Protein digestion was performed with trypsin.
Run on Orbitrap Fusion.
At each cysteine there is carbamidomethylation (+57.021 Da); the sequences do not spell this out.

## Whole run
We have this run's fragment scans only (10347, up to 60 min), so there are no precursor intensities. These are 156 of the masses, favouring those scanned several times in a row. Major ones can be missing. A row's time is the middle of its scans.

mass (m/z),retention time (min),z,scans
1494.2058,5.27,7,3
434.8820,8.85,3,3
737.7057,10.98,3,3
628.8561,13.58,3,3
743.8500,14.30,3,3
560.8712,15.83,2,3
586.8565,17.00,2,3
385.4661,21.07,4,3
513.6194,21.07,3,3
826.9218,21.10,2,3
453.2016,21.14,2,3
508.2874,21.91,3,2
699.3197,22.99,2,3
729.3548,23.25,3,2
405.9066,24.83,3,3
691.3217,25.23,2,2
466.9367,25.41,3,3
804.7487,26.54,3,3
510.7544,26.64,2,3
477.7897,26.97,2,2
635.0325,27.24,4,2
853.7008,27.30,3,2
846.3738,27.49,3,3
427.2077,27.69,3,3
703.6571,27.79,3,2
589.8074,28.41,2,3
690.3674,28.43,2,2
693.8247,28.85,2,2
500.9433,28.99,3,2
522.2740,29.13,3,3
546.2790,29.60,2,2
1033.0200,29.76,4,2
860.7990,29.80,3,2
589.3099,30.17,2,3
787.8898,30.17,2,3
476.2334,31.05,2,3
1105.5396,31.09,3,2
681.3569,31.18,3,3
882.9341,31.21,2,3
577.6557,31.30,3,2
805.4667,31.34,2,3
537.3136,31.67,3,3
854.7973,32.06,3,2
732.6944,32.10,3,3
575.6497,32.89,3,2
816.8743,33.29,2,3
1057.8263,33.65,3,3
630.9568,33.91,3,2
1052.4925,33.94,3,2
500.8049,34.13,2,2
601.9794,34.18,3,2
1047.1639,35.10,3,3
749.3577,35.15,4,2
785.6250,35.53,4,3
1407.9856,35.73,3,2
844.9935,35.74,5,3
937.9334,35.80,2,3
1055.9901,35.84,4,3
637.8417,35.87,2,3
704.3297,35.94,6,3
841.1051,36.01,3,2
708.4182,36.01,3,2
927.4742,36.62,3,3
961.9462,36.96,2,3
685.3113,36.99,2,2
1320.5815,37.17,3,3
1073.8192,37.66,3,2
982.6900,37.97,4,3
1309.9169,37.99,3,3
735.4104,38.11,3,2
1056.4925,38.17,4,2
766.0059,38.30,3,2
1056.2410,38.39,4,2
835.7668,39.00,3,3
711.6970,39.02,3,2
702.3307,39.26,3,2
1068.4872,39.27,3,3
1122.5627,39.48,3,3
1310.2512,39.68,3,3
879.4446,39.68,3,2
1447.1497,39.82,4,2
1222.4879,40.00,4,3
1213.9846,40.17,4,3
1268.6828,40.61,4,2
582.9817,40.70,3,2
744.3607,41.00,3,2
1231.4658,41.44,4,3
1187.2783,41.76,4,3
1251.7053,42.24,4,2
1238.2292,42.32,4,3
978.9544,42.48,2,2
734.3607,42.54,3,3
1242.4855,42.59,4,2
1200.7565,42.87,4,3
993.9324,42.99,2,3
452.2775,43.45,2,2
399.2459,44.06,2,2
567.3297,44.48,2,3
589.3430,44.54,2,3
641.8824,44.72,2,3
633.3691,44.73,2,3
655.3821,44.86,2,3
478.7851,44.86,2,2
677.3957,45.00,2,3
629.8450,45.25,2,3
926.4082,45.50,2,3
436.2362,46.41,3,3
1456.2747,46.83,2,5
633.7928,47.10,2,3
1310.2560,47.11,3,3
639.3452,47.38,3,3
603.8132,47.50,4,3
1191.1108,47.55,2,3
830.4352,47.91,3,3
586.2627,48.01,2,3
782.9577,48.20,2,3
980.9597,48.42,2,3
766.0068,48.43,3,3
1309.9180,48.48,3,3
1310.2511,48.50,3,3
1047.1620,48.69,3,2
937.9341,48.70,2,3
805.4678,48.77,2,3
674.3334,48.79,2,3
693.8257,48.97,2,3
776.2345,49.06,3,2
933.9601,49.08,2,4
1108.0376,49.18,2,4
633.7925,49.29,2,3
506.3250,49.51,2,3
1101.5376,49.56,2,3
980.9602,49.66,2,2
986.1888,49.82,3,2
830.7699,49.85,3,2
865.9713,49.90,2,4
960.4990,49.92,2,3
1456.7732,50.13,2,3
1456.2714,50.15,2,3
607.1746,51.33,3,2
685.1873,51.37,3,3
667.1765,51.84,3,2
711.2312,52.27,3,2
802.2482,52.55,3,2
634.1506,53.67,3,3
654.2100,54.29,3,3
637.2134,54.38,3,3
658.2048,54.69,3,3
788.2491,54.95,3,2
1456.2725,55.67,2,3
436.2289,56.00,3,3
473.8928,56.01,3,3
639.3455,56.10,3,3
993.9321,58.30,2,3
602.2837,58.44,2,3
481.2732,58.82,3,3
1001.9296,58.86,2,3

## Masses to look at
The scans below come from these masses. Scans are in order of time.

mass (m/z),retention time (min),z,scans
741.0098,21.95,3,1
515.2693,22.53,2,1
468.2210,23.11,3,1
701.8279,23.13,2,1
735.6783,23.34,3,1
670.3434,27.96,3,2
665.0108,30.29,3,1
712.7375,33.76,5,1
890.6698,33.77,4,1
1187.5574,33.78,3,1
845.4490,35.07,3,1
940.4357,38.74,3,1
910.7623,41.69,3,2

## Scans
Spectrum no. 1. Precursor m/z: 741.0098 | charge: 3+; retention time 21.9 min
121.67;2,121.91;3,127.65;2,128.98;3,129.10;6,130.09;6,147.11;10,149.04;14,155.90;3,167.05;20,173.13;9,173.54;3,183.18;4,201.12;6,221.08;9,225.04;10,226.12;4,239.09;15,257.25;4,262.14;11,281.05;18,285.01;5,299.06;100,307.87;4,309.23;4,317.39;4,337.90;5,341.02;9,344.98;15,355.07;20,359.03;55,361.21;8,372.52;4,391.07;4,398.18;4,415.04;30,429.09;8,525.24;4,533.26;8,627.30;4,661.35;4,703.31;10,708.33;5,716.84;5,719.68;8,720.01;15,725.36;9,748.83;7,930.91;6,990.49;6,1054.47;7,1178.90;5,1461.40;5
Best hit: ISSSNHVGNSM[+15.9949]TSQNKGDVDK
Certainty: 90%
Annotation:
ion	m/z
precursor-CH4SO^3 iso1	720.01
y2	262.14
y1	147.11
y20^3	703.31
b7	725.36
a2	173.13
precursor-CH4SO^3	719.68
y5	533.26
y3	361.21
y14^2	748.83
y20^2	1054.47
b2	201.12
b18^2	930.91
y9	990.49
y1-NH3	130.09
y1-H2O	129.10
y14-CH4SO^2	716.84
b7-NH3	708.33
y6	661.35

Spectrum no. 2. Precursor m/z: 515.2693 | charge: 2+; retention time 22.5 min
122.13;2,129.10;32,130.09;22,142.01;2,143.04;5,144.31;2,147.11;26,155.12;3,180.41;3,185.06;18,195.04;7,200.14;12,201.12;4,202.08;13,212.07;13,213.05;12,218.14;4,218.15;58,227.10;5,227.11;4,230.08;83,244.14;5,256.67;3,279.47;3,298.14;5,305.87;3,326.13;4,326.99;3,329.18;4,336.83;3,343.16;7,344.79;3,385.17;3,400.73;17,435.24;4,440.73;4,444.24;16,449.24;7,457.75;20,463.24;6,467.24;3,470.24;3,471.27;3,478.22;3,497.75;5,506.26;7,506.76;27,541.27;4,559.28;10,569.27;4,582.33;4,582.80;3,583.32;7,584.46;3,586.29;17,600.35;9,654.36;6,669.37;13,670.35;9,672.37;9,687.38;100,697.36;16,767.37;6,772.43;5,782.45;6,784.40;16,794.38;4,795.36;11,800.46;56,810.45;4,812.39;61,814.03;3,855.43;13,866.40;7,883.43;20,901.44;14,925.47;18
Best hit: DNLSRPEAK
Certainty: 99%
Annotation:
ion	m/z
y6	687.38
b2	230.08
b7	812.39
y2	218.15
y7	800.46
y1-H2O	129.10
precursor-NH3^2	506.76
y1	147.11
y1-NH3	130.09
b8	883.43
y8^2	457.75
b5	586.29
y7^2	400.73
a7	784.40
y4	444.24
a2	202.08
a8	855.43
b2-H2O	212.07
y6-H2O	669.37
y2-H2O	200.14
b2-NH3	213.05
b7-NH3	795.36
y6-NH3	670.35
y5	600.35
b8-NH3	866.40
y8-NH3^2	449.24
y5-NH3	583.32
b3	343.16
precursor-H2O^2	506.26
y7-H2O	782.45
internal PEA	298.14
internal SR	244.14
internal PE	227.10
b7-H2O	794.38
y5-H2O	582.33
b5-NH3	569.27
y3-H2O	329.18
y2-NH3	201.12
b3-NH3	326.13
internal SRPE	470.24
internal NLSR	471.27

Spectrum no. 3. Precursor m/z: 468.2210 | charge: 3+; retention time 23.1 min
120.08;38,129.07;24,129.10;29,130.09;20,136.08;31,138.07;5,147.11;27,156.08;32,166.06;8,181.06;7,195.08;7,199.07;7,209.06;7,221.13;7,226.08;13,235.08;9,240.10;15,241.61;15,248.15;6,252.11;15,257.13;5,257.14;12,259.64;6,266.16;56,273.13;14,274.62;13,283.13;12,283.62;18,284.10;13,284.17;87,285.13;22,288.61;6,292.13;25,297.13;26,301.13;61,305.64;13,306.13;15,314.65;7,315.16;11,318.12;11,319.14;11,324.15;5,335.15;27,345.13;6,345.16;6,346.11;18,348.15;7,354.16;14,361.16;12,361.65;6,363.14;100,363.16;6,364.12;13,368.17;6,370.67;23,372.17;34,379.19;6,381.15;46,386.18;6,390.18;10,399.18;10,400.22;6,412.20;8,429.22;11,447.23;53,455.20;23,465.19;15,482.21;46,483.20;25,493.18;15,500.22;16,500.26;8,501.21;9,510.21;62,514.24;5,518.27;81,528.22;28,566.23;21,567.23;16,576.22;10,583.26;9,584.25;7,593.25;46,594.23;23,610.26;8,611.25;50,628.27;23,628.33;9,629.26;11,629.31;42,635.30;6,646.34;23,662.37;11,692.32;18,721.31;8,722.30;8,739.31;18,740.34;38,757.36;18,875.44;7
Best hit: ENHFTQQAYHK
Certainty: 99%
Annotation:
ion	m/z
b3-H2O	363.14
y2	284.17
y4	518.27
b4-H2O	510.21
internal YH	301.13
y2-H2O	266.16
y3	447.23
b5-H2O	611.25
b3	381.15
imm F	120.08
internal AYH	372.17
imm Y	136.08
y1-H2O	129.10
b4	528.22
y1	147.11
internal HF	285.13
y1-NH3	130.09
b6-H2O	739.31
y6-NH3	757.36
a4	500.22
b5-H2O^2	306.13
internal NH	252.11
internal YH-CO	273.13
b3-NH3	364.12
b2-H2O	226.08
internal HF-CO	257.14
y5-NH3^2	315.16
y3-H2O	429.22
internal NHF	399.18
y4-H2O	500.26
y7	875.44
y6-NH3^2	379.19
internal HFT-H2O	368.17
internal HFT	386.18
y4^2	259.64
internal QAY	363.16
internal HFTQ	514.24
internal QQ	257.13

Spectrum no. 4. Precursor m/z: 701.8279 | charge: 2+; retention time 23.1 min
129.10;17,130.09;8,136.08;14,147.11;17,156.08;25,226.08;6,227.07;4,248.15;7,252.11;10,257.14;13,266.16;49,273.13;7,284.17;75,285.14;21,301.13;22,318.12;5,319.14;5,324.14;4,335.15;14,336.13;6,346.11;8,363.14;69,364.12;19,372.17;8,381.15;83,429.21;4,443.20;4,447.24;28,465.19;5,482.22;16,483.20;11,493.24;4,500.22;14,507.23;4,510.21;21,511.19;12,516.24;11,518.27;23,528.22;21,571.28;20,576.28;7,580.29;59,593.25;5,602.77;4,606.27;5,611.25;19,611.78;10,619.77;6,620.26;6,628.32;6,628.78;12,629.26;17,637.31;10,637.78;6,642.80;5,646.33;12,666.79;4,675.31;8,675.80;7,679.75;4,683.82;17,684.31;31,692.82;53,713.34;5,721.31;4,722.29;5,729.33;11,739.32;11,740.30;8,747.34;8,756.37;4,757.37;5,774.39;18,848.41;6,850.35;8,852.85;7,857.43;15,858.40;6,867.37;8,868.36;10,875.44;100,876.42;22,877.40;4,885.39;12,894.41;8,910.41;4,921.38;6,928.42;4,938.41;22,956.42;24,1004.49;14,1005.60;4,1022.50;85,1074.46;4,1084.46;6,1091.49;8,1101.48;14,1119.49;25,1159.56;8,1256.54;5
The same neutral mass as scan 3, in a different charge state and at about the same time. The peaks in common include scan 3's b3, b4, y1, y2, y3, y4 and y7.
Best hit: ENHFTQQAYHK
Certainty: 99%
Annotation:
ion	m/z
y7	875.44
y8	1022.50
b3	381.15
y2	284.17
b3-H2O	363.14
y9^2	580.29
precursor-H2O^2	692.82
y2-H2O	266.16
y3	447.24
b9	1119.49
b8	956.42
y4	518.27
b8-H2O	938.41
internal YH	301.13
b4-H2O	510.21
internal HF	285.14
b4	528.22
y9-H2O^2	571.28
b5-H2O	611.25
b3-NH3	364.12
y6	774.39
y1	147.11
y1-H2O	129.10
b5	629.26
y7-H2O	857.43
b9-H2O	1101.48
a4	500.22
y8-H2O	1004.49
imm Y	136.08
internal HF-CO	257.14
b7	885.39
y5	646.33
b10^2	628.78
b4-NH3	511.19
b6-H2O	739.32
y10^2	637.31
b7-NH3	868.36
internal NH	252.11
y9	1159.56
a9	1091.49
y1-NH3	130.09
b7-H2O	867.37
internal AYH	372.17
b6-NH3	740.30
internal YH-CO	273.13
y7-NH3	858.40
b10-NH3^2	620.26
b10-H2O^2	619.77
b2-H2O	226.08
y6-NH3	757.37
b10	1256.54
internal TQQA	429.21
b2-NH3	227.07
a8	928.42
b7^2	443.20

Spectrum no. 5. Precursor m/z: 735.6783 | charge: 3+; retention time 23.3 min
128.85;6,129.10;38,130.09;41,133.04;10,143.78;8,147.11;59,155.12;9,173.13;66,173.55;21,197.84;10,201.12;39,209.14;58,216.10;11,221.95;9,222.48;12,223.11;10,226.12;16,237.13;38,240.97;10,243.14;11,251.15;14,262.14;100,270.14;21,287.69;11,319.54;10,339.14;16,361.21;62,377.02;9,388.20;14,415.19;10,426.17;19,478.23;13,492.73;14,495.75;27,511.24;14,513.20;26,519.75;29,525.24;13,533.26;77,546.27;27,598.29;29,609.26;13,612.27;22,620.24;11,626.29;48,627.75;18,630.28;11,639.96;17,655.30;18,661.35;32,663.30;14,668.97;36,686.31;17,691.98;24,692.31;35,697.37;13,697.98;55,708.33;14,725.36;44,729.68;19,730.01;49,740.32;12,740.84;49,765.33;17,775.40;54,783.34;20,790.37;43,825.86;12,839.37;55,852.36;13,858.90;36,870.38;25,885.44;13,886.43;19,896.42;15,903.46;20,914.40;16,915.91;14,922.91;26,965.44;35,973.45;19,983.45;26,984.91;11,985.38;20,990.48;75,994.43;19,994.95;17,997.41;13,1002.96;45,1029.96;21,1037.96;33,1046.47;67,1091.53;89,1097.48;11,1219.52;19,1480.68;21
Compared with scan 1, the neutral mass is about 15.99 Da lighter. The peaks in common include that scan's b2, b7, y1, y2, y3, y5, y6 and y9. Moved by the same mass, divided by the ion's charge: that scan's b18^2 to 922.91, y14^2 to 740.84, y20^2 to 1046.47, y20^3 to 697.98.
Best hit: ISSSNHVGNSMTSQNKGDVDK
Certainty: 99%
Annotation:
ion	m/z
y2	262.14
y10	1091.53
y5	533.26
y9	990.48
y20^2	1046.47
a2	173.13
y3	361.21
y1	147.11
internal HV-CO	209.14
y20^3	697.98
y7	775.40
precursor-NH3^3	730.01
y14^2	740.84
b6	626.29
y19^2	1002.96
b7	725.36
y15^2	790.37
y1-NH3	130.09
b2	201.12
y1-H2O	129.10
internal HV	237.13
y19^3	668.97
y16^2	858.90
b10-H2O	965.44
y20-NH3^2	1037.96
y6	661.35
a6	598.29
y9^2	495.75
y10^2	546.27
b18^2	922.91
b10	983.45
b3-H2O	270.14
y14	1480.68
b20^2	1029.96
y8	903.46
y19-NH3^2	994.43
y9-NH3	973.45
precursor-H2O^3	729.68
y8-NH3	886.43
internal SSNH	426.17
y12^2	655.30
y18^3	639.96
b18-NH3^2	914.40
internal SNH	339.14
b9	896.42
y7^2	388.20
b7-NH3	708.33
b6-NH3	609.26
y8-H2O	885.44
a7	697.37
internal SQ	216.10
internal NK	243.14
internal NKGD	415.19

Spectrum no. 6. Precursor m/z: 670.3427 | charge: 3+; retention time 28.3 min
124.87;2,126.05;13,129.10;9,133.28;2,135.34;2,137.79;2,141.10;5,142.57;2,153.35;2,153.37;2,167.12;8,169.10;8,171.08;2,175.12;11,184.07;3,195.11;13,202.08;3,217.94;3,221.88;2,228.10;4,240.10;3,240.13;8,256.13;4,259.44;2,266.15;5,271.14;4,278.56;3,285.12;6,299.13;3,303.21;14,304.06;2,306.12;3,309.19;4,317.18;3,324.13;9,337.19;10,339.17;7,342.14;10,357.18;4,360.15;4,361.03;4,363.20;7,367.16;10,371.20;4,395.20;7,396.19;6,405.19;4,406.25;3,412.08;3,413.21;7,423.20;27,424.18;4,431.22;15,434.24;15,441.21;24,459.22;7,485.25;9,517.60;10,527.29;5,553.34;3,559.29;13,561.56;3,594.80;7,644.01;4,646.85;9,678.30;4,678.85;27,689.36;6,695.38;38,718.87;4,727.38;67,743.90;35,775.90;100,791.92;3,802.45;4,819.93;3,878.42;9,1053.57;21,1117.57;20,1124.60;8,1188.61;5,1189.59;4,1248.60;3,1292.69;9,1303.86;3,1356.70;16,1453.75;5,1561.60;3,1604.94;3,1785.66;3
Best hit: GGSTGVPPPAAPAM[+15.9949]IEQEKR
Certainty: 99%
Annotation:
ion	m/z
y14^2	775.90
y13^2	727.38
y13-CH4SO^2	695.38
y14-CH4SO^2	743.90
y12^2	678.85
b6-H2O	441.21
y9-CH4SO	1053.57
y9	1117.57
y12	1356.70
internal PPPAA	434.24
a6	431.22
y2	303.21
internal PP	195.11
y9^2	559.29
y1	175.12
internal PPAA	337.19
b5-H2O	342.14
y12-CH4SO	1292.69
y12-CH4SO^2	646.85
internal PP-CO	167.12
internal PAA	240.13
internal PA	169.10
y10-CH4SO	1124.60
y10^2	594.80
internal PPPA	363.20
b6	459.22
b4-H2O	285.12
y5	689.36
y9-CH4SO^2	527.29
internal PPA	266.15
internal PA-CO	141.10
y10	1188.61
y13	1453.75
y13-NH3^2	718.87
b5	360.15
y6	802.45
b3-H2O	184.07
b3	202.08

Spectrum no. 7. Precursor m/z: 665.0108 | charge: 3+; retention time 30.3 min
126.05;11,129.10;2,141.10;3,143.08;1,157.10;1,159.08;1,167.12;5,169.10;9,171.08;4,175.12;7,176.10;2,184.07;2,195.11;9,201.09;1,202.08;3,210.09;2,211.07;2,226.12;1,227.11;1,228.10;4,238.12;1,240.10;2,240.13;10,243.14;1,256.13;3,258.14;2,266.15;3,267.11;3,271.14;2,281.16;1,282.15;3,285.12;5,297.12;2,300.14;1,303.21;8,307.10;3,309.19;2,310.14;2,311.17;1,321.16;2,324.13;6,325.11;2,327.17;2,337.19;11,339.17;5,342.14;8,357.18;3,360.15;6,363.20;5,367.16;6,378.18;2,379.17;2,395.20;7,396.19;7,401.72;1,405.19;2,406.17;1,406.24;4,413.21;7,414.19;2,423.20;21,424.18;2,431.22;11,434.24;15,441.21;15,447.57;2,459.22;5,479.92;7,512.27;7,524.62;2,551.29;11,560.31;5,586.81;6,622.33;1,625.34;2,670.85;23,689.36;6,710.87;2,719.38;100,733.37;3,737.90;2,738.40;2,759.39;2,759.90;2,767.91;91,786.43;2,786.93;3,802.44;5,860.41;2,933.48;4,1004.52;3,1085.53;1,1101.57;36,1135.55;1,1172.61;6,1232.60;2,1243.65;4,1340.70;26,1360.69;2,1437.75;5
Against scan 6, this peptide measures about 16.00 Da lighter. Recurring here: scan 6's b3, b5, b6, y1, y2, y5 and y6. Moved by the same mass, divided by the ion's charge: scan 6's y9 to 1101.57, y9^2 to 551.29, y10 to 1172.61, y10^2 to 586.81, y12 to 1340.70.
Best hit: GGSTGVPPPAAPAMIEQEKR
Certainty: 99%
Annotation:
ion	m/z
y13^2	719.38
y14^2	767.91
y9	1101.57
y12	1340.70
y12^2	670.85
b6-H2O	441.21
internal PPPAA	434.24
y9^2	551.29
a6	431.22
internal PPAA	337.19
internal PAA	240.13
internal PP	195.11
internal PA	169.10
y2	303.21
b5-H2O	342.14
y1	175.12
y5	689.36
y10	1172.61
b5	360.15
y10^2	586.81
internal PPPA	363.20
internal PP-CO	167.12
b4-H2O	285.12
y13	1437.75
b6	459.22
y6	802.44
y4	560.31
y11	1243.65
y7	933.48
internal PPA	266.15
y8	1004.52
internal PA-CO	141.10
b3	202.08
y13-NH3^2	710.87
b3-H2O	184.07
y14-NH3^2 iso1	759.90
internal GV-CO	129.10
y14-NH3^2	759.39
internal EK	258.14
internal TG	159.08
internal GV	157.10
y11^2	622.33
internal AAPA	311.17
internal PAM	300.14
y6^2	401.72
internal AA	143.08

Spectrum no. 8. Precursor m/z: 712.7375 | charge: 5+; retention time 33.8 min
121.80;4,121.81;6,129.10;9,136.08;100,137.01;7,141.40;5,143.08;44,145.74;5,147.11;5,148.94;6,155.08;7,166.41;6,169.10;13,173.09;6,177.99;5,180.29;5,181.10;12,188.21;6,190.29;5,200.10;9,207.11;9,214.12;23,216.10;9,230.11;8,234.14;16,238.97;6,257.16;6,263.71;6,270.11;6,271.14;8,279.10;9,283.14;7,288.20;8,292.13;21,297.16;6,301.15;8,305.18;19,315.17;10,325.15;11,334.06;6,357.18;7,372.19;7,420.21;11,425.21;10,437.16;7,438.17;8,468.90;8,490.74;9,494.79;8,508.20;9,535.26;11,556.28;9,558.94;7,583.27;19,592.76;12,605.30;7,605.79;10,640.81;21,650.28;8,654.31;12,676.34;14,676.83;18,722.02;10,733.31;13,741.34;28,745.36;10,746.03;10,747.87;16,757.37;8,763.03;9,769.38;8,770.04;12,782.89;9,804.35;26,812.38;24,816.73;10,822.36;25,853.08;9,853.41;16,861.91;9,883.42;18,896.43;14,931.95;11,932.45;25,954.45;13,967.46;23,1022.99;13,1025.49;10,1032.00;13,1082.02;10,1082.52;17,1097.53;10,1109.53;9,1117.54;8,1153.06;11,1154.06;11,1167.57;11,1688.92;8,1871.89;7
Best hit: AAATGYDTAYQAAAATQAAAHAHAHAAAAAASAYDASK
Certainty: 99%
Annotation:
ion	m/z
imm Y	136.08
b2	143.08
y7	741.34
b9-H2O	804.35
b9	822.36
y20^2 iso1	932.45
y8	812.38
y21^2	967.46
b3	214.12
internal YQ	292.13
y5	583.27
y3	305.18
y9	883.42
y23^2 iso1	1082.52
y2	234.14
y19^2	896.43
y22-NH3^2	1022.99
b8-H2O	733.31
y10	954.45
y6	654.31
y13	1167.57
y20^2	931.95
y4	420.21
y25^2	1153.06
b6	535.26
y23^2	1082.02
y24^3	745.36
b4	315.17
y11	1025.49
y1-H2O	129.10
internal QA	200.10
internal YD	279.10
internal ATQ	301.15
internal TQ	230.11
b7	650.28
y24^2	1117.54
internal QAA	271.14
b5	372.19
internal TGYD	437.16
internal AT-H2O	155.08
internal ATQ-H2O	283.14
b4-H2O	297.16
internal AT	173.09
y1	147.11

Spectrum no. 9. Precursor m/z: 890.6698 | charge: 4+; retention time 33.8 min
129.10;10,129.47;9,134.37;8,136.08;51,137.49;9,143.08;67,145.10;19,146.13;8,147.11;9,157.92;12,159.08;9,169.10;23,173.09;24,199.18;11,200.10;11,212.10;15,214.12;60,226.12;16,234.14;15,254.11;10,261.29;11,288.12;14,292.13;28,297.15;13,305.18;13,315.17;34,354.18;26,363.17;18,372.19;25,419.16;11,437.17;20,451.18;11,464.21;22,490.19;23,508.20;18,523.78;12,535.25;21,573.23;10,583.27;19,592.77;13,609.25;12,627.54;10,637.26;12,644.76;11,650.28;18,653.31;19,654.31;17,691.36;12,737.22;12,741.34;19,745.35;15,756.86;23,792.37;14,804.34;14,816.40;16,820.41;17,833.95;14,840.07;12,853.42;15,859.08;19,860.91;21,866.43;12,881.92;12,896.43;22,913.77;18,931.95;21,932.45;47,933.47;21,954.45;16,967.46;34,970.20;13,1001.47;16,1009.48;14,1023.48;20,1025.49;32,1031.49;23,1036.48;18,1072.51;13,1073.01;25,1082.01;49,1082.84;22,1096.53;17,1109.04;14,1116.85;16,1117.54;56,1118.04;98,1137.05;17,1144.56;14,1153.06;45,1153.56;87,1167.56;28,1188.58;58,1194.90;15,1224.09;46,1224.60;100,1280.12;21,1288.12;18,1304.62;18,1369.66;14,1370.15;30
Same neutral mass as scan 8, at another charge and at about the same time. Recurring here: that scan's y11, y13, y19^2, y20^2, y21^2, y23^2, y24^2 and y25^2.
Best hit: AAATGYDTAYQAAAATQAAAHAHAHAAAAAASAYDASK
Certainty: 99%
Annotation:
ion	m/z
y27^2 iso1	1224.60
y24^2 iso1	1118.04
y25^2 iso1	1153.56
b2	143.08
b3	214.12
y26^2	1188.58
y24^2	1117.54
imm Y	136.08
y23^2	1082.01
y27^2	1224.09
y25^2	1153.06
y21^2	967.46
b4	315.17
y11	1025.49
y29^2 iso1	1370.15
y13	1167.56
internal YQ	292.13
b5-H2O	354.18
b5	372.19
y23-H2O^2	1073.01
internal AT	173.09
y16^2	756.86
y22^2	1031.49
internal TAYQ	464.21
y19^2	896.43
y18^2	860.91
y20^2	931.95
b6	535.25
internal TGYD	437.17
y5	583.27
y28^3	859.08
internal AT-CO	145.10
y7	741.34
internal AYQ	363.17
b7	650.28
y28^2	1288.12
y14	1304.62
y6	654.31
y12	1096.53
y27^3	816.40
y10	954.45
y2	234.14
internal DTA	288.12
b9-H2O	804.34
y29^2	1369.66
y17^2	792.37
b4-H2O	297.15
y3	305.18
internal QA	200.10
internal YDTA	451.18
y1-H2O	129.10
y1	147.11
internal TG	159.08

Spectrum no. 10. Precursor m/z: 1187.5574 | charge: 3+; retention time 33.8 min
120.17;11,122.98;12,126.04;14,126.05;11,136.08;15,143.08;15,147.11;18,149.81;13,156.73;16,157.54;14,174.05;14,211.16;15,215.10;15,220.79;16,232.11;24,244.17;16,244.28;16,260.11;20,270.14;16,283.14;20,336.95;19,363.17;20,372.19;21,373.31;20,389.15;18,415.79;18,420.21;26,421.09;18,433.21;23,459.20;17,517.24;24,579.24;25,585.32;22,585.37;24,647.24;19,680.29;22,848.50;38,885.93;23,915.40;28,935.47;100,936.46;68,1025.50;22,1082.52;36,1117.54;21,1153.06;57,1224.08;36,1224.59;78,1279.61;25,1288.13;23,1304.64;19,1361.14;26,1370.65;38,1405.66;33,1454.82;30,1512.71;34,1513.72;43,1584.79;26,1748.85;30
Best hit: AAATGYDTAYQAAAATQAAAHAHAHAAAAAASAYDASK at M+1
Certainty: 90%
Annotation:
ion	m/z
y27^2 iso1	1224.59
y25^2	1153.06
y16 iso1	1513.72
y27^2	1224.08
y16	1512.71
y4	420.21
y29-NH3^2	1361.14
y28-NH3^2	1279.61
b6-H2O	517.24
y28^2	1288.13
y9-H2O^2	433.21
y11	1025.50
y24^2	1117.54
b5	372.19
internal AYQ	363.17
y5-H2O^2	283.14
y14	1304.64
y1	147.11
imm Y	136.08
b2	143.08

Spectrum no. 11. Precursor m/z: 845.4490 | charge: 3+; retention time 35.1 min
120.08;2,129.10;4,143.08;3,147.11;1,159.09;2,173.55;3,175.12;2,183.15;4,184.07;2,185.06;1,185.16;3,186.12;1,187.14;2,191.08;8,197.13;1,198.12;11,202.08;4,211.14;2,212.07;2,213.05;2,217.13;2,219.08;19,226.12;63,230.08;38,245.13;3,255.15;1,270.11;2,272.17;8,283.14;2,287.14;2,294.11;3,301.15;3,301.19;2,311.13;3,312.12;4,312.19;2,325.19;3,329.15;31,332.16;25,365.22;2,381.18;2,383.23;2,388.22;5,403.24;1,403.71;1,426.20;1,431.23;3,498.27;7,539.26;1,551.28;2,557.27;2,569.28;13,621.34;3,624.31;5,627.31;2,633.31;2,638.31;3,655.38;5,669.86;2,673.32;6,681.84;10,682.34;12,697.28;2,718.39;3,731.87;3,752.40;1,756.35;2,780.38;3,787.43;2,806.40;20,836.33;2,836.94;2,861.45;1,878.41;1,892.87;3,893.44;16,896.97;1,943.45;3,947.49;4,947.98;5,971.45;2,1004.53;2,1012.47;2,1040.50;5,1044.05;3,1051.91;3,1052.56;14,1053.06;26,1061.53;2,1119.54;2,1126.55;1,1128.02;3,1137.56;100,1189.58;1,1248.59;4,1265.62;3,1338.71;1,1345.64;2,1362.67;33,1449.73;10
Best hit: unknown

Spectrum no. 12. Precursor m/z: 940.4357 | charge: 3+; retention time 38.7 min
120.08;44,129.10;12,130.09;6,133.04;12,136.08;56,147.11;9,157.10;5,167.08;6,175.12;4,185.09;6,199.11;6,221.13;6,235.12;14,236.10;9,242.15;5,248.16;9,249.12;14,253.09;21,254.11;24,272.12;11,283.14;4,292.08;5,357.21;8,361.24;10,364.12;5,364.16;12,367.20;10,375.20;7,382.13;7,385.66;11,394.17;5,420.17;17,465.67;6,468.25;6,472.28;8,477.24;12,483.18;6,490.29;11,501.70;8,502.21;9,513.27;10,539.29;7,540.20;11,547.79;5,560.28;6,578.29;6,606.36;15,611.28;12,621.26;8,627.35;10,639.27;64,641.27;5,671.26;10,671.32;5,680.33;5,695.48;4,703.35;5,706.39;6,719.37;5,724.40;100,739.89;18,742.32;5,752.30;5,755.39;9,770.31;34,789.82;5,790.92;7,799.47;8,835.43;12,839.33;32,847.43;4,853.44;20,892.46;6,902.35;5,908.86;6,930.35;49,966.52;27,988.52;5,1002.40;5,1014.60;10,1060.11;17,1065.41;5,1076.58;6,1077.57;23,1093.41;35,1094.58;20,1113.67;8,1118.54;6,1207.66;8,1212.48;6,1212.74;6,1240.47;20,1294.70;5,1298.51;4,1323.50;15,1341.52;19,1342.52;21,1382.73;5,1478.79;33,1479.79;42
Best hit: HDETGVMCYFTPSSIQLEPHELTK
Certainty: 99%
Annotation:
ion	m/z
y6	724.40
b6	639.27
imm Y	136.08
b8	930.35
imm F	120.08
y13 iso1	1479.79
b9	1093.41
b7	770.31
y13	1478.79
y8	966.52
internal PSS-H2O	254.11
y9-NH3	1077.57
b2	253.09
b11 iso1	1342.52
y9	1094.58
b10	1240.47
y7	853.44
b11	1341.52
y13^2	739.89
b11-H2O	1323.50
internal PH	235.12
internal FT	249.12
internal EPH	364.16
y1-H2O	129.10
y7-H2O	835.43
a6	611.28
imm C(cam)	133.04
internal LEPH	477.24
internal PSS	272.12
y4	490.29
b7^2	385.66
b5	540.20
y5	627.35
internal PSSIQ	513.27
b11^2	671.26
y3	361.24
y2	248.16
y1	147.11
y10	1207.66
b6-H2O	621.26
y4-H2O	472.28
y9-NH3^2	539.29
b3	382.13
internal QLEP	468.25
b4	483.18
y6-H2O	706.39
internal PHELT	578.29
internal FT-CO	221.13
y9-H2O	1076.58
a10	1212.48
y1-NH3	130.09
b8^2	465.67
internal PS	185.09
internal PS-H2O	167.08
internal TP	199.11
internal IQ	242.15
y11	1294.70
a9	1065.41
a8	902.35
internal MC	292.08
b3-H2O	364.12
internal GV	157.10
b7-H2O	752.30
y9^2	547.79
a7	742.32

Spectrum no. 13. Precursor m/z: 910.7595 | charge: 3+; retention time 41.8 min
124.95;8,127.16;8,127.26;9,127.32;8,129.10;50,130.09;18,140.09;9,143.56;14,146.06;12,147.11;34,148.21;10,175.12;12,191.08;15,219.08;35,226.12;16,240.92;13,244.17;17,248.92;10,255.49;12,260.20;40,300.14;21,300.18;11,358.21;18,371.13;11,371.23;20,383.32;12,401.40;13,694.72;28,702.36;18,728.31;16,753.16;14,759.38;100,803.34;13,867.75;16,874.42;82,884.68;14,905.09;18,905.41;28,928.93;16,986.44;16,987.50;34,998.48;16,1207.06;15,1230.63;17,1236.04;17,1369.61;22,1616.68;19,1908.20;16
Best hit: MSVEDFDRLFEMDKIDGPSEEIK
Certainty: 90%
Annotation:
ion	m/z
y7	759.38
y8	874.42
y1-H2O	129.10
y2	260.20
b2	219.08
y9	987.50
y1	147.11
b11	1369.61
b3-H2O	300.14
y3-H2O	371.23
y1-NH3	130.09
y6	702.36
precursor-NH3^3	905.09
b21^2	1236.04
y11	1230.63
b15^2	928.93
b16^2	986.44
y20^2	1207.06
a2	191.08

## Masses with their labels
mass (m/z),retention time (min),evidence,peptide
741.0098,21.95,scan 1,ISSSNHVGNSM[+15.9949]TSQNKGDVDK
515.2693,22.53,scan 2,DNLSRPEAK
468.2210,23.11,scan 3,ENHFTQQAYHK
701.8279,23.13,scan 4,ENHFTQQAYHK
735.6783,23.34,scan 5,ISSSNHVGNSMTSQNKGDVDK
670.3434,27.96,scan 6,GGSTGVPPPAAPAM[+15.9949]IEQEKR
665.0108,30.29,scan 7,GGSTGVPPPAAPAMIEQEKR
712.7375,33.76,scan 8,AAATGYDTAYQAAAATQAAAHAHAHAAAAAASAYDASK
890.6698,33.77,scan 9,AAATGYDTAYQAAAATQAAAHAHAHAAAAAASAYDASK
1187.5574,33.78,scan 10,AAATGYDTAYQAAAATQAAAHAHAHAAAAAASAYDASK at M+1
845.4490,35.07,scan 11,no label
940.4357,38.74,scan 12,HDETGVMCYFTPSSIQLEPHELTK
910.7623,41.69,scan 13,MSVEDFDRLFEMDKIDGPSEEIK